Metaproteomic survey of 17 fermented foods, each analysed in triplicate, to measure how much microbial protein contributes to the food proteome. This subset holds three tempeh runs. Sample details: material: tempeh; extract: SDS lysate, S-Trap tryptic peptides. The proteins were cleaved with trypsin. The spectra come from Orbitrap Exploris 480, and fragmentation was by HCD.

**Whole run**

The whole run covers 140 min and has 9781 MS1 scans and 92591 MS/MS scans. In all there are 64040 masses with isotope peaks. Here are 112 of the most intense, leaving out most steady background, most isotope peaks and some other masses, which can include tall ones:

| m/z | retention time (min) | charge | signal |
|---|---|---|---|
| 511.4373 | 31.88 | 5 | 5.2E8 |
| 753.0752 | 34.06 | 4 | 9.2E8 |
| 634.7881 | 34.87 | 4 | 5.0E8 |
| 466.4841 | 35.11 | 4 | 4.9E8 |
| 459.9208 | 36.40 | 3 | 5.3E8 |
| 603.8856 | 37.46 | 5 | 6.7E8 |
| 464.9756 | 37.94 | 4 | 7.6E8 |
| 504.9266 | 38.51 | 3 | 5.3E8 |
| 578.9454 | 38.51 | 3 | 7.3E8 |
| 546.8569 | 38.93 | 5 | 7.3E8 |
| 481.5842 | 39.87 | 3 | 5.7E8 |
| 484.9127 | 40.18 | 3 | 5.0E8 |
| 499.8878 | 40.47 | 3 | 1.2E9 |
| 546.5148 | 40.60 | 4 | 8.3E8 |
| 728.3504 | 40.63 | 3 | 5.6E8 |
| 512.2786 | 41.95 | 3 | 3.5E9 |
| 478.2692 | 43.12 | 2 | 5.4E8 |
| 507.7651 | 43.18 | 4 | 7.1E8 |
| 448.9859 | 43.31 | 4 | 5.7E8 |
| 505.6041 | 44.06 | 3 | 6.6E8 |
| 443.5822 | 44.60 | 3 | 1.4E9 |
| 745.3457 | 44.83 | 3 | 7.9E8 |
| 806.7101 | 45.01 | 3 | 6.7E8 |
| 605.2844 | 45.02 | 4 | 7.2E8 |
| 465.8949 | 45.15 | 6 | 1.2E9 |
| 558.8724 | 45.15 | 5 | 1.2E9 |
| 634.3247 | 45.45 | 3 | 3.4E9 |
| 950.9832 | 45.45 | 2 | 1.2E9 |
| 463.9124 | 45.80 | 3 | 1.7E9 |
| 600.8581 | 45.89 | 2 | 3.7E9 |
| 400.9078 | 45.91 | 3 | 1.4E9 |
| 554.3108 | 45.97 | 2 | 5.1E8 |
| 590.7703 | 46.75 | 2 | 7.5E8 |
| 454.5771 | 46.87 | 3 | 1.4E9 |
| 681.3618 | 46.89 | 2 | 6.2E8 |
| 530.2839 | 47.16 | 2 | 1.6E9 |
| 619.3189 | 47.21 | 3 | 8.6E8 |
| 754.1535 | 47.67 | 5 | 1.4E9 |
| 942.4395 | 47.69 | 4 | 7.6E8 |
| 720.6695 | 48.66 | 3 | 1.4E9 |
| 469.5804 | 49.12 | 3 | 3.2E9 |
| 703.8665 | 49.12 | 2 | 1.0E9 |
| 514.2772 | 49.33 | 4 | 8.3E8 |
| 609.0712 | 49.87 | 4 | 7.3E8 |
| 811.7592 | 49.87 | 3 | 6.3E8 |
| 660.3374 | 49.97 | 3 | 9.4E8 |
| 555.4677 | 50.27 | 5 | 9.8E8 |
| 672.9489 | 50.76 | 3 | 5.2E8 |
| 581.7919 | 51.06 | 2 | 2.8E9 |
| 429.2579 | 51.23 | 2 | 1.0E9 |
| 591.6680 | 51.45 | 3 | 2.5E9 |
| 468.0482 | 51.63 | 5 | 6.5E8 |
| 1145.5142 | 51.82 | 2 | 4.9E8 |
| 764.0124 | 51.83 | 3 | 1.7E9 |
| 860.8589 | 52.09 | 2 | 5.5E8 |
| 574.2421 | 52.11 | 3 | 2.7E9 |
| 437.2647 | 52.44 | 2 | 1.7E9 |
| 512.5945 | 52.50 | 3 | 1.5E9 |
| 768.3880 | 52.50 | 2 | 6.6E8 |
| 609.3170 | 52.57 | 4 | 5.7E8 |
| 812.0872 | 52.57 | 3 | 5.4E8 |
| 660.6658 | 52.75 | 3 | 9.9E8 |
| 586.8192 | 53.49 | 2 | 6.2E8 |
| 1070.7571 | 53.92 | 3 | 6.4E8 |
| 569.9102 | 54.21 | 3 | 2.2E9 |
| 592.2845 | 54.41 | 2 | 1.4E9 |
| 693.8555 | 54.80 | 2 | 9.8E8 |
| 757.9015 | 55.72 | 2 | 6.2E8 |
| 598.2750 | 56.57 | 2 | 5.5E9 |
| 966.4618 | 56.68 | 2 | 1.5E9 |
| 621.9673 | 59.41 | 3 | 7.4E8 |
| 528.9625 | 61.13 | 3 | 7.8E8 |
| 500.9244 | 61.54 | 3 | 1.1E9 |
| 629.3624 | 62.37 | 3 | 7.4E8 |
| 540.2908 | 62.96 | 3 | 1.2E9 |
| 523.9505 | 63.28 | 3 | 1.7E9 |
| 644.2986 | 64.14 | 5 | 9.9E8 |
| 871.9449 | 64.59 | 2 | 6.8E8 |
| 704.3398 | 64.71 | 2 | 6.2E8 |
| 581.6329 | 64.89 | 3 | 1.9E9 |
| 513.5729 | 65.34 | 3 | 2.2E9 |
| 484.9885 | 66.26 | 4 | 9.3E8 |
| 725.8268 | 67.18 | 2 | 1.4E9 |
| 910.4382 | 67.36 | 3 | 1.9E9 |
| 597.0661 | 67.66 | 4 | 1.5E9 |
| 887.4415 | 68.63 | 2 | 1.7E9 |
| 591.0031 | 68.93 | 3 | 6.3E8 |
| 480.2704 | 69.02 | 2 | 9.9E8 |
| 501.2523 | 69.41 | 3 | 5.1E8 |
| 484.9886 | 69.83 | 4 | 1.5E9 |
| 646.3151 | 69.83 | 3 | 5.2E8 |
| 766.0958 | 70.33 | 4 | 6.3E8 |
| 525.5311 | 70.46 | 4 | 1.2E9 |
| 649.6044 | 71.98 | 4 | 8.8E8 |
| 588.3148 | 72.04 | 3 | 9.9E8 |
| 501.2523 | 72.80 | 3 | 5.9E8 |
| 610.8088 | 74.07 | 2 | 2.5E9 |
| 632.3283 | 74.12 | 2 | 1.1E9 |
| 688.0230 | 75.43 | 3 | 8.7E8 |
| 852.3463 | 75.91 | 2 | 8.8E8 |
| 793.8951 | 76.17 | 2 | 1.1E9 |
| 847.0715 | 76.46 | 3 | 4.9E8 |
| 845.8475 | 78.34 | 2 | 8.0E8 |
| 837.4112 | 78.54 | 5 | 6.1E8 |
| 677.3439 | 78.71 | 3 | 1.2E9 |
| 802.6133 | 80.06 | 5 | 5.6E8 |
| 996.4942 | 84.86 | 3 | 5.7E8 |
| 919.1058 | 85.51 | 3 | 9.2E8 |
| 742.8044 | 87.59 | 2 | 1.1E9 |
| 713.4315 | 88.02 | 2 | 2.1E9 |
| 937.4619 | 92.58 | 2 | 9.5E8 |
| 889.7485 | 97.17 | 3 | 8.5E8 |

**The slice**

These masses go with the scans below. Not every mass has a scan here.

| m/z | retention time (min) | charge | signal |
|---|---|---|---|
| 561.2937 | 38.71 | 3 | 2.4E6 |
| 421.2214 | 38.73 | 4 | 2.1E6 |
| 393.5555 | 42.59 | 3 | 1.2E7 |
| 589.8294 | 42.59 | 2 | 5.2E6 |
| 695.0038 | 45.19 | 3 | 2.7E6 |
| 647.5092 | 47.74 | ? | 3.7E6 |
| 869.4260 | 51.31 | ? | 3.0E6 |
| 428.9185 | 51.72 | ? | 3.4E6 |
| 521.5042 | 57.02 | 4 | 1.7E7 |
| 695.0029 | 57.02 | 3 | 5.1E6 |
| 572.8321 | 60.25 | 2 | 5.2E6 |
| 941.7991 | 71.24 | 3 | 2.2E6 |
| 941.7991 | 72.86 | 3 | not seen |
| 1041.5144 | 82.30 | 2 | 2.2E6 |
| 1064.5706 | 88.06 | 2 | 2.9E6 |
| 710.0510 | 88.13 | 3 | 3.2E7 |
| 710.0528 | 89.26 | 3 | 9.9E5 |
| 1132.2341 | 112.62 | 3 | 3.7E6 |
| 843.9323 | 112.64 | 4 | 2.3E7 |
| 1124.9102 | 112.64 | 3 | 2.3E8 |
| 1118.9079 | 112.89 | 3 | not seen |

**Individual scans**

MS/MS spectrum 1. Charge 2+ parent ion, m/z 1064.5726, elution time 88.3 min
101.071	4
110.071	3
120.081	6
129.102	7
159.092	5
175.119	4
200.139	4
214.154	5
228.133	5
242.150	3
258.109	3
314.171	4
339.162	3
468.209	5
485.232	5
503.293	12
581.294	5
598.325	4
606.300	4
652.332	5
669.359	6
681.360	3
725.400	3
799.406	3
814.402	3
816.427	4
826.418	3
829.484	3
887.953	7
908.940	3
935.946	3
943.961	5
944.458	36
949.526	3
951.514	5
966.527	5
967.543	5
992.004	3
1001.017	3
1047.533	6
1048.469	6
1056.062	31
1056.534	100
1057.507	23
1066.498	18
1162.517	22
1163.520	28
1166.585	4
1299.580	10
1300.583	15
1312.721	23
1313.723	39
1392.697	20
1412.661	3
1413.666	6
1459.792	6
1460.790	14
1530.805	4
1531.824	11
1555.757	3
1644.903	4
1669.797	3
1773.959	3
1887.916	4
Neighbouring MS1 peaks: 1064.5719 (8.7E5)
Assignments: {"1312.721": "y12", "1459.792": "y13 +F", "1530.805": "y14 +A", "228.133": "b2 +QV", "485.232": "b4 +QE", "598.325": "b5 +L", "669.359": "b6 +A", "816.427": "b7 +F", "129.102": "y1-18", "339.162": "b3-17", "468.209": "b4-17", "581.294": "b5-17", "652.332": "b6-17", "799.406": "b7-17", "101.071": "a1", "200.139": "a2", "1056.062": "precursor-17(2+)", "314.171": "int ELA", "120.081": "immonium F"}
Top hit: QVQELAFPGSAQDVERLLK (strong)

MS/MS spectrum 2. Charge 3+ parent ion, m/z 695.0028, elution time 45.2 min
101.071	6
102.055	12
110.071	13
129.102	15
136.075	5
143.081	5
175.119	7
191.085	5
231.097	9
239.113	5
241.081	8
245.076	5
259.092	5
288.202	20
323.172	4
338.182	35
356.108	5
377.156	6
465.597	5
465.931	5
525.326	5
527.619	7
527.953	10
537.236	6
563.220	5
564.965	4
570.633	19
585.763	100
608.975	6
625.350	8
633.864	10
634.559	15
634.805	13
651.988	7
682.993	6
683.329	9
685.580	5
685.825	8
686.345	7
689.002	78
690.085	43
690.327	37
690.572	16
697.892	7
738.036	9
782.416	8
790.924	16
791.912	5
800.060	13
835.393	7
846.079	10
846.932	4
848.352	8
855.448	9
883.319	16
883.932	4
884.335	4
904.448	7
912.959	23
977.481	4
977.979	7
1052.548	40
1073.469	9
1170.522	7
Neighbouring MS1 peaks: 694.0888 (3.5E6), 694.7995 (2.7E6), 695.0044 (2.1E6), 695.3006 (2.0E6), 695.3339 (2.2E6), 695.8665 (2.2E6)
Assignments: {"175.119": "y1 +R", "525.326": "y4 +PRP", "633.864": "y10(2+)", "697.892": "y11(2+) +Q", "790.924": "y13(2+) +GE", "855.448": "y14(2+) +E", "570.633": "y14(3+)", "912.959": "y15(2+) +D", "608.975": "y15(3+)", "977.481": "y16(2+) +E", "651.988": "y16(3+)", "259.092": "b2 +EE", "625.350": "y10-17(2+)", "782.416": "y13-17(2+)", "846.932": "y14-17(2+)", "904.448": "y15-17(2+)", "241.081": "b2-18", "356.108": "b3-18", "102.055": "a1", "231.097": "a2", "689.002": "precursor-18(3+)", "101.071": "immonium Q", "977.979": "y16(2+) 13C"}
Top hit: EEDEGEQPRPFPFPRPR (very strong)

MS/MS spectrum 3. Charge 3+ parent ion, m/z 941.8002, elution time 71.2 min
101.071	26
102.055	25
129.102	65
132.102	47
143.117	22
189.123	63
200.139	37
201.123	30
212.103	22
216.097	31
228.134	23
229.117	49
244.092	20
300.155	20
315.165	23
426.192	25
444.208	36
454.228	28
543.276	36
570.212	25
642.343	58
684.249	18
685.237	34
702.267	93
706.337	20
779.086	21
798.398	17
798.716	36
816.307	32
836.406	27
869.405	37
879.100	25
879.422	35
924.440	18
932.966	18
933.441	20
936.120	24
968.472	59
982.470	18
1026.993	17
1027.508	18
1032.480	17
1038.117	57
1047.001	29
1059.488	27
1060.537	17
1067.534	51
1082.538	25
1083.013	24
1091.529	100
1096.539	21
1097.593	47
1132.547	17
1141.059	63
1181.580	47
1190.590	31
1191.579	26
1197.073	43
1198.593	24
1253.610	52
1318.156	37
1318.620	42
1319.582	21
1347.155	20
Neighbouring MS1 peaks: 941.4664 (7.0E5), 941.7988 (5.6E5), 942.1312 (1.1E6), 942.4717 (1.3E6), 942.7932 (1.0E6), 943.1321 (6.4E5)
Assignments: {"132.102": "y1 +L", "189.123": "y2 +G", "642.343": "y6", "1141.059": "y20(2+)", "1190.590": "y21(2+) +V", "229.117": "b2 +LD", "444.208": "b4 +SQ", "543.276": "b5 +V", "706.337": "b6 +Y", "1026.993": "b18(2+)", "1091.529": "b19(2+) +E", "1197.073": "b21(2+) +PN", "1253.610": "b22(2+) +L", "300.155": "y3-18", "1181.580": "y21-18(2+)", "426.192": "b4-18", "1083.013": "b19-17(2+)", "201.123": "a2", "936.120": "precursor-17(3+)", "200.139": "int QV-28", "212.103": "int PN", "216.097": "int SQ", "228.134": "int QV", "315.165": "int SQV", "454.228": "int LEPN", "101.071": "immonium Q", "102.055": "immonium E"}
Top hit: LDSQVYGDHTSQITKEHLEPNLEGL (strong)

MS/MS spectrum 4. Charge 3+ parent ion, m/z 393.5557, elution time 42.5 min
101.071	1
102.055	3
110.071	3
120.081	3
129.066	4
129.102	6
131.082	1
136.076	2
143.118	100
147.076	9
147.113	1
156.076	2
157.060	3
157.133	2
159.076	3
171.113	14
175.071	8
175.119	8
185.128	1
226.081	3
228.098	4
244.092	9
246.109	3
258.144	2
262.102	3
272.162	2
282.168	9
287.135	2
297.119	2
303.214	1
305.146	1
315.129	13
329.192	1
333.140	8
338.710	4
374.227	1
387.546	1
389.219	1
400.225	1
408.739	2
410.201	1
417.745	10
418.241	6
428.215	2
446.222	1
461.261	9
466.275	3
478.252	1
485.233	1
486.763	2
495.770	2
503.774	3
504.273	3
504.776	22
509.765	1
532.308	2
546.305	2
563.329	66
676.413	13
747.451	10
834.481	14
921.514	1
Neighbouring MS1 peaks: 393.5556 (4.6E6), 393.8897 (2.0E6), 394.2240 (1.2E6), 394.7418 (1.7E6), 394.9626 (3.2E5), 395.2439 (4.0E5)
Assignments: {"175.119": "y1 +R", "303.214": "y2 +K", "466.275": "y3 +Y", "563.329": "y4 +P", "282.168": "y4(2+)", "676.413": "y5 +L", "338.710": "y5(2+)", "747.451": "y6 +A", "374.227": "y6(2+)", "834.481": "y7 +S", "417.745": "y7(2+)", "921.514": "y8 +S", "461.261": "y8(2+)", "504.776": "y9(2+) +S", "171.113": "b2 +GI", "258.144": "b3 +S", "546.305": "y4-17", "408.739": "y7-18(2+)", "495.770": "y9-18(2+)", "485.233": "b6-18", "143.118": "a2", "131.082": "int SA-28", "147.076": "int SS-28", "157.060": "int SS-18", "157.133": "int AL-28", "159.076": "int SA", "175.071": "int SS", "185.128": "int AL", "228.098": "int SSA-18", "244.092": "int SSS-18", "246.109": "int SSA", "262.102": "int SSS", "272.162": "int SAL", "333.140": "int SSSA", "389.219": "int PYK", "136.076": "immonium Y"}
Top hit: GISSSALPYKR (very strong)

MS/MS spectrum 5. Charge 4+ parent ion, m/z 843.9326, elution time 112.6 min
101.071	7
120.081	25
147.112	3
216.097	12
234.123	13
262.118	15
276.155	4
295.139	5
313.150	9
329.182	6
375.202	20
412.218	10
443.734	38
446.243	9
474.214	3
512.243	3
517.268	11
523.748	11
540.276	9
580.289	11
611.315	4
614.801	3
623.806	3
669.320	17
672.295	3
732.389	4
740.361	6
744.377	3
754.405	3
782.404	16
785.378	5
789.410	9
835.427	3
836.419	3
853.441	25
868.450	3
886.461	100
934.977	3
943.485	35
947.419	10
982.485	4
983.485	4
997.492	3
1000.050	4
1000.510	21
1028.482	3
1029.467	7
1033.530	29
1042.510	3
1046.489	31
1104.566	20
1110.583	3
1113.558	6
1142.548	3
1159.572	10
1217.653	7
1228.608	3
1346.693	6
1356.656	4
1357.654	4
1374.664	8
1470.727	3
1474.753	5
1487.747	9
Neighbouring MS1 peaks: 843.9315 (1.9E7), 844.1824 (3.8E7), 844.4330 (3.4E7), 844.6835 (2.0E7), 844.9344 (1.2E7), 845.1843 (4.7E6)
Assignments: {"147.112": "y1 +K", "276.155": "y2 +E", "732.389": "y7", "789.410": "y8 +G", "886.461": "y9 +P", "443.734": "y9(2+)", "1033.530": "y10 +F", "517.268": "y10(2+)", "1104.566": "y11 +A", "1217.653": "y12 +L", "1346.693": "y13 +E", "1474.753": "y14 +Q", "943.485": "y18(2+)", "262.118": "b2 +NF", "375.202": "b3 +L", "446.243": "b4 +A", "947.419": "b9", "1046.489": "b10 +V", "1159.572": "b11 +I", "1374.664": "b13 +SQ", "1487.747": "b14 +I", "868.450": "y9-18", "934.977": "y18-17(2+)", "1028.482": "b10-18", "1029.467": "b10-17", "1142.548": "b11-17", "1356.656": "b13-18", "1470.727": "b14-17", "234.123": "a2", "216.097": "int SQ", "295.139": "int PSQ-18", "313.150": "int PSQ", "329.182": "int ISQ", "412.218": "int PSQV", "512.243": "int PGSAQA", "540.276": "int PSQVQ", "669.320": "int PSQVQE", "101.071": "immonium Q", "120.081": "immonium F", "1357.654": "b13-18 13C"}
Top hit: NFLAGSQDNVISQIPSQVQELAFPGSAQAVEK (very strong)

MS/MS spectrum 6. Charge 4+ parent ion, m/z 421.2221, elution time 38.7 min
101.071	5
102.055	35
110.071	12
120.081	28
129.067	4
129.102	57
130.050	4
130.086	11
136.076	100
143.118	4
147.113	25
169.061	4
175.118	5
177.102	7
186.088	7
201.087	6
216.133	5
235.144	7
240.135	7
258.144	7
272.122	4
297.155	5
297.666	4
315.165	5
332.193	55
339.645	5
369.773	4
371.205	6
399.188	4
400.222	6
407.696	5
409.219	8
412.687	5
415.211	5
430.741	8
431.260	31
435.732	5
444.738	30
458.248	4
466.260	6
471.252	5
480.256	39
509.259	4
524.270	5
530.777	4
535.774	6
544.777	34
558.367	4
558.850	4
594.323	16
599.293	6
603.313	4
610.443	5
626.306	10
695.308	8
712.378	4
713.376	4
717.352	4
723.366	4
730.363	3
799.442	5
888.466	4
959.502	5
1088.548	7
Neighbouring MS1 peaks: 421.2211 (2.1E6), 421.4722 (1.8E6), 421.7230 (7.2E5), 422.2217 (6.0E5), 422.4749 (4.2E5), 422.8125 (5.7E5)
Assignments: {"175.118": "y1 +R", "888.466": "y8", "444.738": "y8(2+)", "959.502": "y9 +A", "480.256": "y9(2+)", "1088.548": "y10 +E", "544.777": "y10(2+)", "626.306": "y11(2+) +Y", "431.260": "b4", "594.323": "b5 +Y", "723.366": "b6 +E", "371.205": "y3-18", "435.732": "y8-18(2+)", "471.252": "y9-18(2+)", "535.774": "y10-18(2+)", "186.088": "int AN", "201.087": "int EA", "240.135": "int TGV-18", "258.144": "int TGV", "272.122": "int GVD", "102.055": "immonium E", "120.081": "immonium F", "136.076": "immonium Y"}
Top hit: FAVLYEARANTGVDR (strong)

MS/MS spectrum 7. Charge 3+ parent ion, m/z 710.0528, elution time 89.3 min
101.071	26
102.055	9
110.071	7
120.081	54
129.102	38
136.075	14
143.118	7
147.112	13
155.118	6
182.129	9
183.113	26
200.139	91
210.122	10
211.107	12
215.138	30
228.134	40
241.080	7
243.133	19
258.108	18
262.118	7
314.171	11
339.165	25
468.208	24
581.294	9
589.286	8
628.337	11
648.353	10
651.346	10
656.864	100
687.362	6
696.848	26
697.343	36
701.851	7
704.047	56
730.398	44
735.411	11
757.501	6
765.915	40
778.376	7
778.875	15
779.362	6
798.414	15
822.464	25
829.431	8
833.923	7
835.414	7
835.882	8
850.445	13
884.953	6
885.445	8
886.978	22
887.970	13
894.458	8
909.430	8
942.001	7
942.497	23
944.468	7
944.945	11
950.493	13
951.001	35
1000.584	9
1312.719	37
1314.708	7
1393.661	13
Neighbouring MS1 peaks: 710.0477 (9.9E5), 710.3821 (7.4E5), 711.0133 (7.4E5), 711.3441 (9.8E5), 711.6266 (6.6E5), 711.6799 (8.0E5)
Assignments: {"147.112": "y1 +K", "1000.584": "y8", "1312.719": "y12", "656.864": "y12(2+)", "730.398": "y13(2+) +F", "765.915": "y14(2+) +A", "822.464": "y15(2+) +L", "886.978": "y16(2+) +E", "951.001": "y17(2+) +Q", "228.134": "b2 +QV", "129.102": "y1-18", "648.353": "y12-17(2+)", "942.001": "y17-18(2+)", "942.497": "y17-17(2+)", "210.122": "b2-18", "211.107": "b2-17", "339.165": "b3-17", "468.208": "b4-17", "581.294": "b5-17", "651.346": "b6-18", "798.414": "b7-18", "101.071": "a1", "200.139": "a2", "704.047": "precursor-18(3+)", "215.138": "int EL-28", "243.133": "int EL", "258.108": "int QE", "314.171": "int ELA", "102.055": "immonium E", "120.081": "immonium F"}
Top hit: QVQELAFPGSAQDVERLLK (very strong)

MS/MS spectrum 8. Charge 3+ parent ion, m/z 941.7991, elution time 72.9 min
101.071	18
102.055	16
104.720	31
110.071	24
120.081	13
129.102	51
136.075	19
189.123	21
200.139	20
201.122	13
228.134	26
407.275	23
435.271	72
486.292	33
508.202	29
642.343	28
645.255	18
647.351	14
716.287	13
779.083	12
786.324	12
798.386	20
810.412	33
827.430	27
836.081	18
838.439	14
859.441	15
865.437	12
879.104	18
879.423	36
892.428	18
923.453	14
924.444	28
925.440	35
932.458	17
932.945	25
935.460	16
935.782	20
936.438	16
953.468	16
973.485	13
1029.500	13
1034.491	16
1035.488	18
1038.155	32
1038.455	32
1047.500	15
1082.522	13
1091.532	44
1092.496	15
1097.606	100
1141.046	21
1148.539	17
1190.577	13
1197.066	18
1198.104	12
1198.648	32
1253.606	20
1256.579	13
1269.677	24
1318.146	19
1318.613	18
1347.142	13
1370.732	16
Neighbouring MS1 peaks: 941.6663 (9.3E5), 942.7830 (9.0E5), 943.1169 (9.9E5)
Same precursor as scan 3, but 2 min later. Recurring here: that scan's b19(2+), b21(2+), b22(2+), y2, y6, y20(2+) and y21(2+).
Assignments: {"189.123": "y2 +GL", "642.343": "y6", "973.485": "y17(2+)", "1141.046": "y20(2+) +YGD", "1190.577": "y21(2+) +V", "1091.532": "b19(2+)", "1197.066": "b21(2+) +PN", "1253.606": "b22(2+) +L", "1318.146": "b23(2+) +E", "1347.142": "y24-17(2+)", "1082.522": "b19-18(2+)", "201.122": "a2", "935.782": "precursor-18(3+)", "101.071": "immonium Q", "102.055": "immonium E", "110.071": "immonium H", "136.075": "immonium Y"}
Top hit: LDSQVYGDHTSQITKEHLEPNLEGL (weak)

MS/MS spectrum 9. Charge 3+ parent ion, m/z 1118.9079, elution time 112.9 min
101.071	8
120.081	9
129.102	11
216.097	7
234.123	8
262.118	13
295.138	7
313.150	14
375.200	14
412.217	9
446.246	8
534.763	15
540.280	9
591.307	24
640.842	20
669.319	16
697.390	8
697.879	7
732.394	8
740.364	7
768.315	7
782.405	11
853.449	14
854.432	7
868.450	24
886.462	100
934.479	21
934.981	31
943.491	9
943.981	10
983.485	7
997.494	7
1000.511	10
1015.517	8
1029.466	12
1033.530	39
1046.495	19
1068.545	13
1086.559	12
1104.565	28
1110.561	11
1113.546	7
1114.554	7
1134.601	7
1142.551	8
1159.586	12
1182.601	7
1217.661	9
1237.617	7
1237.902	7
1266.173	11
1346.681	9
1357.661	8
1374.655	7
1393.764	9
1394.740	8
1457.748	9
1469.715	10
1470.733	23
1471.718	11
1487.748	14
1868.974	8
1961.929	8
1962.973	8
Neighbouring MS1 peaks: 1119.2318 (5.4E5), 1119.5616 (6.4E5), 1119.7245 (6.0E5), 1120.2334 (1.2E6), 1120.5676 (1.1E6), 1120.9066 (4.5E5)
Assignments: {"732.394": "y7", "886.462": "y9 +PG", "1033.530": "y10 +F", "1104.565": "y11 +A", "1217.661": "y12 +L", "1346.681": "y13 +E", "934.479": "y18(2+)", "262.118": "b2 +NF", "375.200": "b3 +L", "446.246": "b4 +A", "1046.495": "b10", "1159.586": "b11 +I", "1374.655": "b13 +SQ", "1487.748": "b14 +I", "129.102": "y1-18", "868.450": "y9-18", "1015.517": "y10-18", "1086.559": "y11-18", "1457.748": "y14-17", "1029.466": "b10-17", "1142.551": "b11-17", "1357.661": "b13-17", "1469.715": "b14-18", "1470.733": "b14-17", "234.123": "a2", "216.097": "int SQ", "295.138": "int PS(-18.01)Q", "313.150": "int PGSA", "101.071": "immonium Q", "120.081": "immonium F", "934.981": "y18(2+) 13C"}
Top hit: NFLAGSQDNVISQIPS(-18.01)QVQELAFPGSAQAVEK (very weak)

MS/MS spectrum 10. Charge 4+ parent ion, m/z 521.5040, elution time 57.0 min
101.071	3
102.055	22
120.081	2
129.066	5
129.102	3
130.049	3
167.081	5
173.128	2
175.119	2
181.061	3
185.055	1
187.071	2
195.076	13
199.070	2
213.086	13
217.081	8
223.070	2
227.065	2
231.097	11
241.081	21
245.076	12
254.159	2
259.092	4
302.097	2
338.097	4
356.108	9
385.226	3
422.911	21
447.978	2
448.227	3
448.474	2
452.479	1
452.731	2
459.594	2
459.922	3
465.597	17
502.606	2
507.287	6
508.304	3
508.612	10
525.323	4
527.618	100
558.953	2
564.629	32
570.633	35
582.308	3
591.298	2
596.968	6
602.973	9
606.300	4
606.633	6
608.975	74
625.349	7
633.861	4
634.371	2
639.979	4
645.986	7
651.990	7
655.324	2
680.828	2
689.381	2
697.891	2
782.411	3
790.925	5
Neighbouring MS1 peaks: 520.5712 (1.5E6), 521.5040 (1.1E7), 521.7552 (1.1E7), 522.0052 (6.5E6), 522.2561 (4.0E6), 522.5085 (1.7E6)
The same neutral mass as scan 2, in a different charge state, but 12 min later. Recurring here: that scan's y1, y4, y10(2+), y11(2+), y13(2+), y14(3+), y15(3+) and y16(3+).
Assignments: {"175.119": "y1 +R", "525.323": "y4 +PRP", "385.226": "y6(2+) +PF", "507.287": "y8(2+) +PF", "633.861": "y10(2+) +PR", "422.911": "y10(3+)", "697.891": "y11(2+) +Q", "465.597": "y11(3+)", "508.612": "y12(3+) +E", "790.925": "y13(2+) +G", "527.618": "y13(3+)", "570.633": "y14(3+) +E", "608.975": "y15(3+) +D", "651.990": "y16(3+) +E", "259.092": "b2 +EE", "254.159": "y2-18", "625.349": "y10-17(2+)", "689.381": "y11-17(2+)", "782.411": "y13-17(2+)", "241.081": "b2-18", "356.108": "b3-18", "102.055": "a1", "231.097": "a2", "187.071": "int EG", "217.081": "int ED-28", "227.065": "int ED-18", "245.076": "int ED", "302.097": "int DEG", "101.071": "immonium Q", "120.081": "immonium F"}
Top hit: EEDEGEQPRPFPFPRPR (very strong)

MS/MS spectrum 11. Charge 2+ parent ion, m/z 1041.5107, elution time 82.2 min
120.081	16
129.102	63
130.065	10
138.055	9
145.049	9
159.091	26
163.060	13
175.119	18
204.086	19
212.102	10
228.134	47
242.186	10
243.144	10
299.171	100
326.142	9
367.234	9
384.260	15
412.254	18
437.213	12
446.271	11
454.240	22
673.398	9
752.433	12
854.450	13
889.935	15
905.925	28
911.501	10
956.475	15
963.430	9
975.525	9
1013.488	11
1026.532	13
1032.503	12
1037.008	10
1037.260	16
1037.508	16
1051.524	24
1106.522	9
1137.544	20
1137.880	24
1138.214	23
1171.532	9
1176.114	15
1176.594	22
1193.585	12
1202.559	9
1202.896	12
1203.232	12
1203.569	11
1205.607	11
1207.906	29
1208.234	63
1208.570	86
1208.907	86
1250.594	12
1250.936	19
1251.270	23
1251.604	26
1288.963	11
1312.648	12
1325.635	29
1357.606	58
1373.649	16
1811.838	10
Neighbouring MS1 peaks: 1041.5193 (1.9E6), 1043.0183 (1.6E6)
Assignments: nothing assigned
Top hit: unassigned

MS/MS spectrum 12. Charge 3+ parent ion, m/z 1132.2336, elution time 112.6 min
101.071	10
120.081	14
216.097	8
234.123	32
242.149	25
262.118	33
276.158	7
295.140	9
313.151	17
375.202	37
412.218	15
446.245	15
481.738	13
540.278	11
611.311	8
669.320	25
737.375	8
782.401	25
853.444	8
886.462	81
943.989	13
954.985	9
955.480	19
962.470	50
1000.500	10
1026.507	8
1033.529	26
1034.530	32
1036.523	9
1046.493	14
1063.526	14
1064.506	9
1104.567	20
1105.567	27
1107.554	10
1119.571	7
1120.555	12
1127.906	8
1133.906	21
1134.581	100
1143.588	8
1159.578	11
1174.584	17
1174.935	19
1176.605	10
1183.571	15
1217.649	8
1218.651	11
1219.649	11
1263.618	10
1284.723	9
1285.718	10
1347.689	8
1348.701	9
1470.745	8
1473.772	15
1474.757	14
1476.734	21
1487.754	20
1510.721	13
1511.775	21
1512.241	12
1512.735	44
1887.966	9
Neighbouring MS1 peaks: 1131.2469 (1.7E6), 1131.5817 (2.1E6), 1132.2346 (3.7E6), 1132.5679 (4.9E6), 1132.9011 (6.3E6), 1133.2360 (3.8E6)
Assignments: nothing assigned
Top hit: no confident match

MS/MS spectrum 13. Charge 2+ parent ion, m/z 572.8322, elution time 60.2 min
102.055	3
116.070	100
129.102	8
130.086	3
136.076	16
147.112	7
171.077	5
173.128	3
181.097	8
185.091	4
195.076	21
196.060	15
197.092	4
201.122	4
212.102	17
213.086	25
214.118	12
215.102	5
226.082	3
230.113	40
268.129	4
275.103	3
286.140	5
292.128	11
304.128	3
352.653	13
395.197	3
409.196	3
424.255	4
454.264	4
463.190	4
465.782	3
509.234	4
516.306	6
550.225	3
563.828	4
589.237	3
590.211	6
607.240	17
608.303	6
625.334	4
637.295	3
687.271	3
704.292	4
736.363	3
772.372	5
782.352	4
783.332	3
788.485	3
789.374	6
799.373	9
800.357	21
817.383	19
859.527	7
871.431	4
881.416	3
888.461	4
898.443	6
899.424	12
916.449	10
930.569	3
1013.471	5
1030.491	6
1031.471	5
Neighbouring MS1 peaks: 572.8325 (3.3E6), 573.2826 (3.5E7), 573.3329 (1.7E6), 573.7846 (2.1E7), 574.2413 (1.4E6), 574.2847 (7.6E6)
Assignments: {"147.112": "y1 +K", "788.485": "y7", "859.527": "y8 +A", "930.569": "y9 +A", "465.782": "y9(2+)", "516.306": "y10(2+) +T", "215.102": "b2 +(+42.01)-AT", "286.140": "b3 +A", "129.102": "y1-18", "130.086": "y1-17", "197.092": "b2-18", "268.129": "b3-18", "563.828": "precursor-18(2+)", "102.055": "immonium E"}
Top hit: (+42.01)-ATAAEKLSALK (strong)
Another precursor seems to contribute: YQGNSGPLVNP (2+), giving y1 116.070, y2 230.113, b2 292.128, b4 463.190, b5 550.225, b8 817.383, b9 916.449, b10 1030.491

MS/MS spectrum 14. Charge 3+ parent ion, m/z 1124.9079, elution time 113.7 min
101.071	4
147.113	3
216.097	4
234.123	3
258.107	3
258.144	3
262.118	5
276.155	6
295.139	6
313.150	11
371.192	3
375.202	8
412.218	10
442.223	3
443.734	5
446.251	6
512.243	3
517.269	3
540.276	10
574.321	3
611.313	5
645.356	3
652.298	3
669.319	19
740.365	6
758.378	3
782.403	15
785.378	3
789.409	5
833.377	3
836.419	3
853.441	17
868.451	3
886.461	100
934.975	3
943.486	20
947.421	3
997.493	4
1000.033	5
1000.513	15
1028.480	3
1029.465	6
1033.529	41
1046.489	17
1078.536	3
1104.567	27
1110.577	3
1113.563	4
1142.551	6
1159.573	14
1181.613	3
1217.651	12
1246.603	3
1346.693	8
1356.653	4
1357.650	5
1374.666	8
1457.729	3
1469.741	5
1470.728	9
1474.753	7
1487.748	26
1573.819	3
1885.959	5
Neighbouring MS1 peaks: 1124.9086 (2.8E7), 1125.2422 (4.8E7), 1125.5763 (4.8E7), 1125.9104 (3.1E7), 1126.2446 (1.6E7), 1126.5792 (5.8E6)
The same neutral mass as scan 5, in a different charge state. Recurring here: that scan's y9(2+), y10, y10(2+), y11, y12, y13, y14 and y18(2+).
Assignments: {"147.113": "y1 +K", "276.155": "y2 +E", "574.321": "y5 +QAV", "645.356": "y6 +A", "789.409": "y8 +GS", "886.461": "y9 +P", "443.734": "y9(2+)", "1033.529": "y10 +F", "517.269": "y10(2+)", "1104.567": "y11 +A", "1217.651": "y12 +L", "1346.693": "y13 +E", "1474.753": "y14 +Q", "1573.819": "y15 +V", "1885.959": "y18 +PSQ", "943.486": "y18(2+)", "1000.033": "y19(2+) +I", "262.118": "b2 +NF", "375.202": "b3 +L", "833.377": "b8", "947.421": "b9 +N", "1046.489": "b10 +V", "1159.573": "b11 +I", "1246.603": "b12 +S", "1374.666": "b13 +Q", "1487.748": "b14 +I", "258.144": "y2-18", "868.451": "y9-18", "1457.729": "y14-17", "934.975": "y18-17(2+)", "1028.480": "b10-18", "1029.465": "b10-17", "1142.551": "b11-17", "1356.653": "b13-18", "1469.741": "b14-18", "1470.728": "b14-17", "234.123": "a2", "216.097": "int SQ", "258.107": "int QE", "295.139": "int PSQ-18", "313.150": "int PSQ", "371.192": "int QEL", "412.218": "int PSQV", "512.243": "int PGSAQA", "540.276": "int PSQVQ", "669.319": "int PSQVQE", "101.071": "immonium Q", "1357.650": "b13-18 13C"}
Top hit: NFLAGSQDNVISQIPSQVQELAFPGSAQAVEK (very strong)

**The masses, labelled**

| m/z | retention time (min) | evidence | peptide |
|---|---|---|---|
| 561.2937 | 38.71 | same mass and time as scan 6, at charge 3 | FAVLYEARANTGVDR |
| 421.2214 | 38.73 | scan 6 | FAVLYEARANTGVDR |
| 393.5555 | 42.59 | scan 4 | GISSSALPYKR |
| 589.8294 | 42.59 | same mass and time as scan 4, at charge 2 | GISSSALPYKR |
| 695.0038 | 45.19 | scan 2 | EEDEGEQPRPFPFPRPR |
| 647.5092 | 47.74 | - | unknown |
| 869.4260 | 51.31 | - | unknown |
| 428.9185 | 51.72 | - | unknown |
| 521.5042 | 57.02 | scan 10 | EEDEGEQPRPFPFPRPR |
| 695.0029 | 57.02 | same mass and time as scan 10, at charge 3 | EEDEGEQPRPFPFPRPR |
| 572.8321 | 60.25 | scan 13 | (+42.01)-ATAAEKLSALK |
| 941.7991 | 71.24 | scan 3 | LDSQVYGDHTSQITKEHLEPNLEGL |
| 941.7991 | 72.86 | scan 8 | LDSQVYGDHTSQITKEHLEPNLEGL (uncertain) |
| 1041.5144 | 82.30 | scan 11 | unknown |
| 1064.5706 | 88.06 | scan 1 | QVQELAFPGSAQDVERLLK |
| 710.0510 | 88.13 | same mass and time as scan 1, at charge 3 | QVQELAFPGSAQDVERLLK |
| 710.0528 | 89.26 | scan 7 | QVQELAFPGSAQDVERLLK |
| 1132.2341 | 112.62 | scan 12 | unknown |
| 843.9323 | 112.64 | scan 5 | NFLAGSQDNVISQIPSQVQELAFPGSAQAVEK |
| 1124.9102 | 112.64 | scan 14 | NFLAGSQDNVISQIPSQVQELAFPGSAQAVEK |
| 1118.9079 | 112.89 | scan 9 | NFLAGSQDNVISQIPS(-18.01)QVQELAFPGSAQAVEK (only a guess) |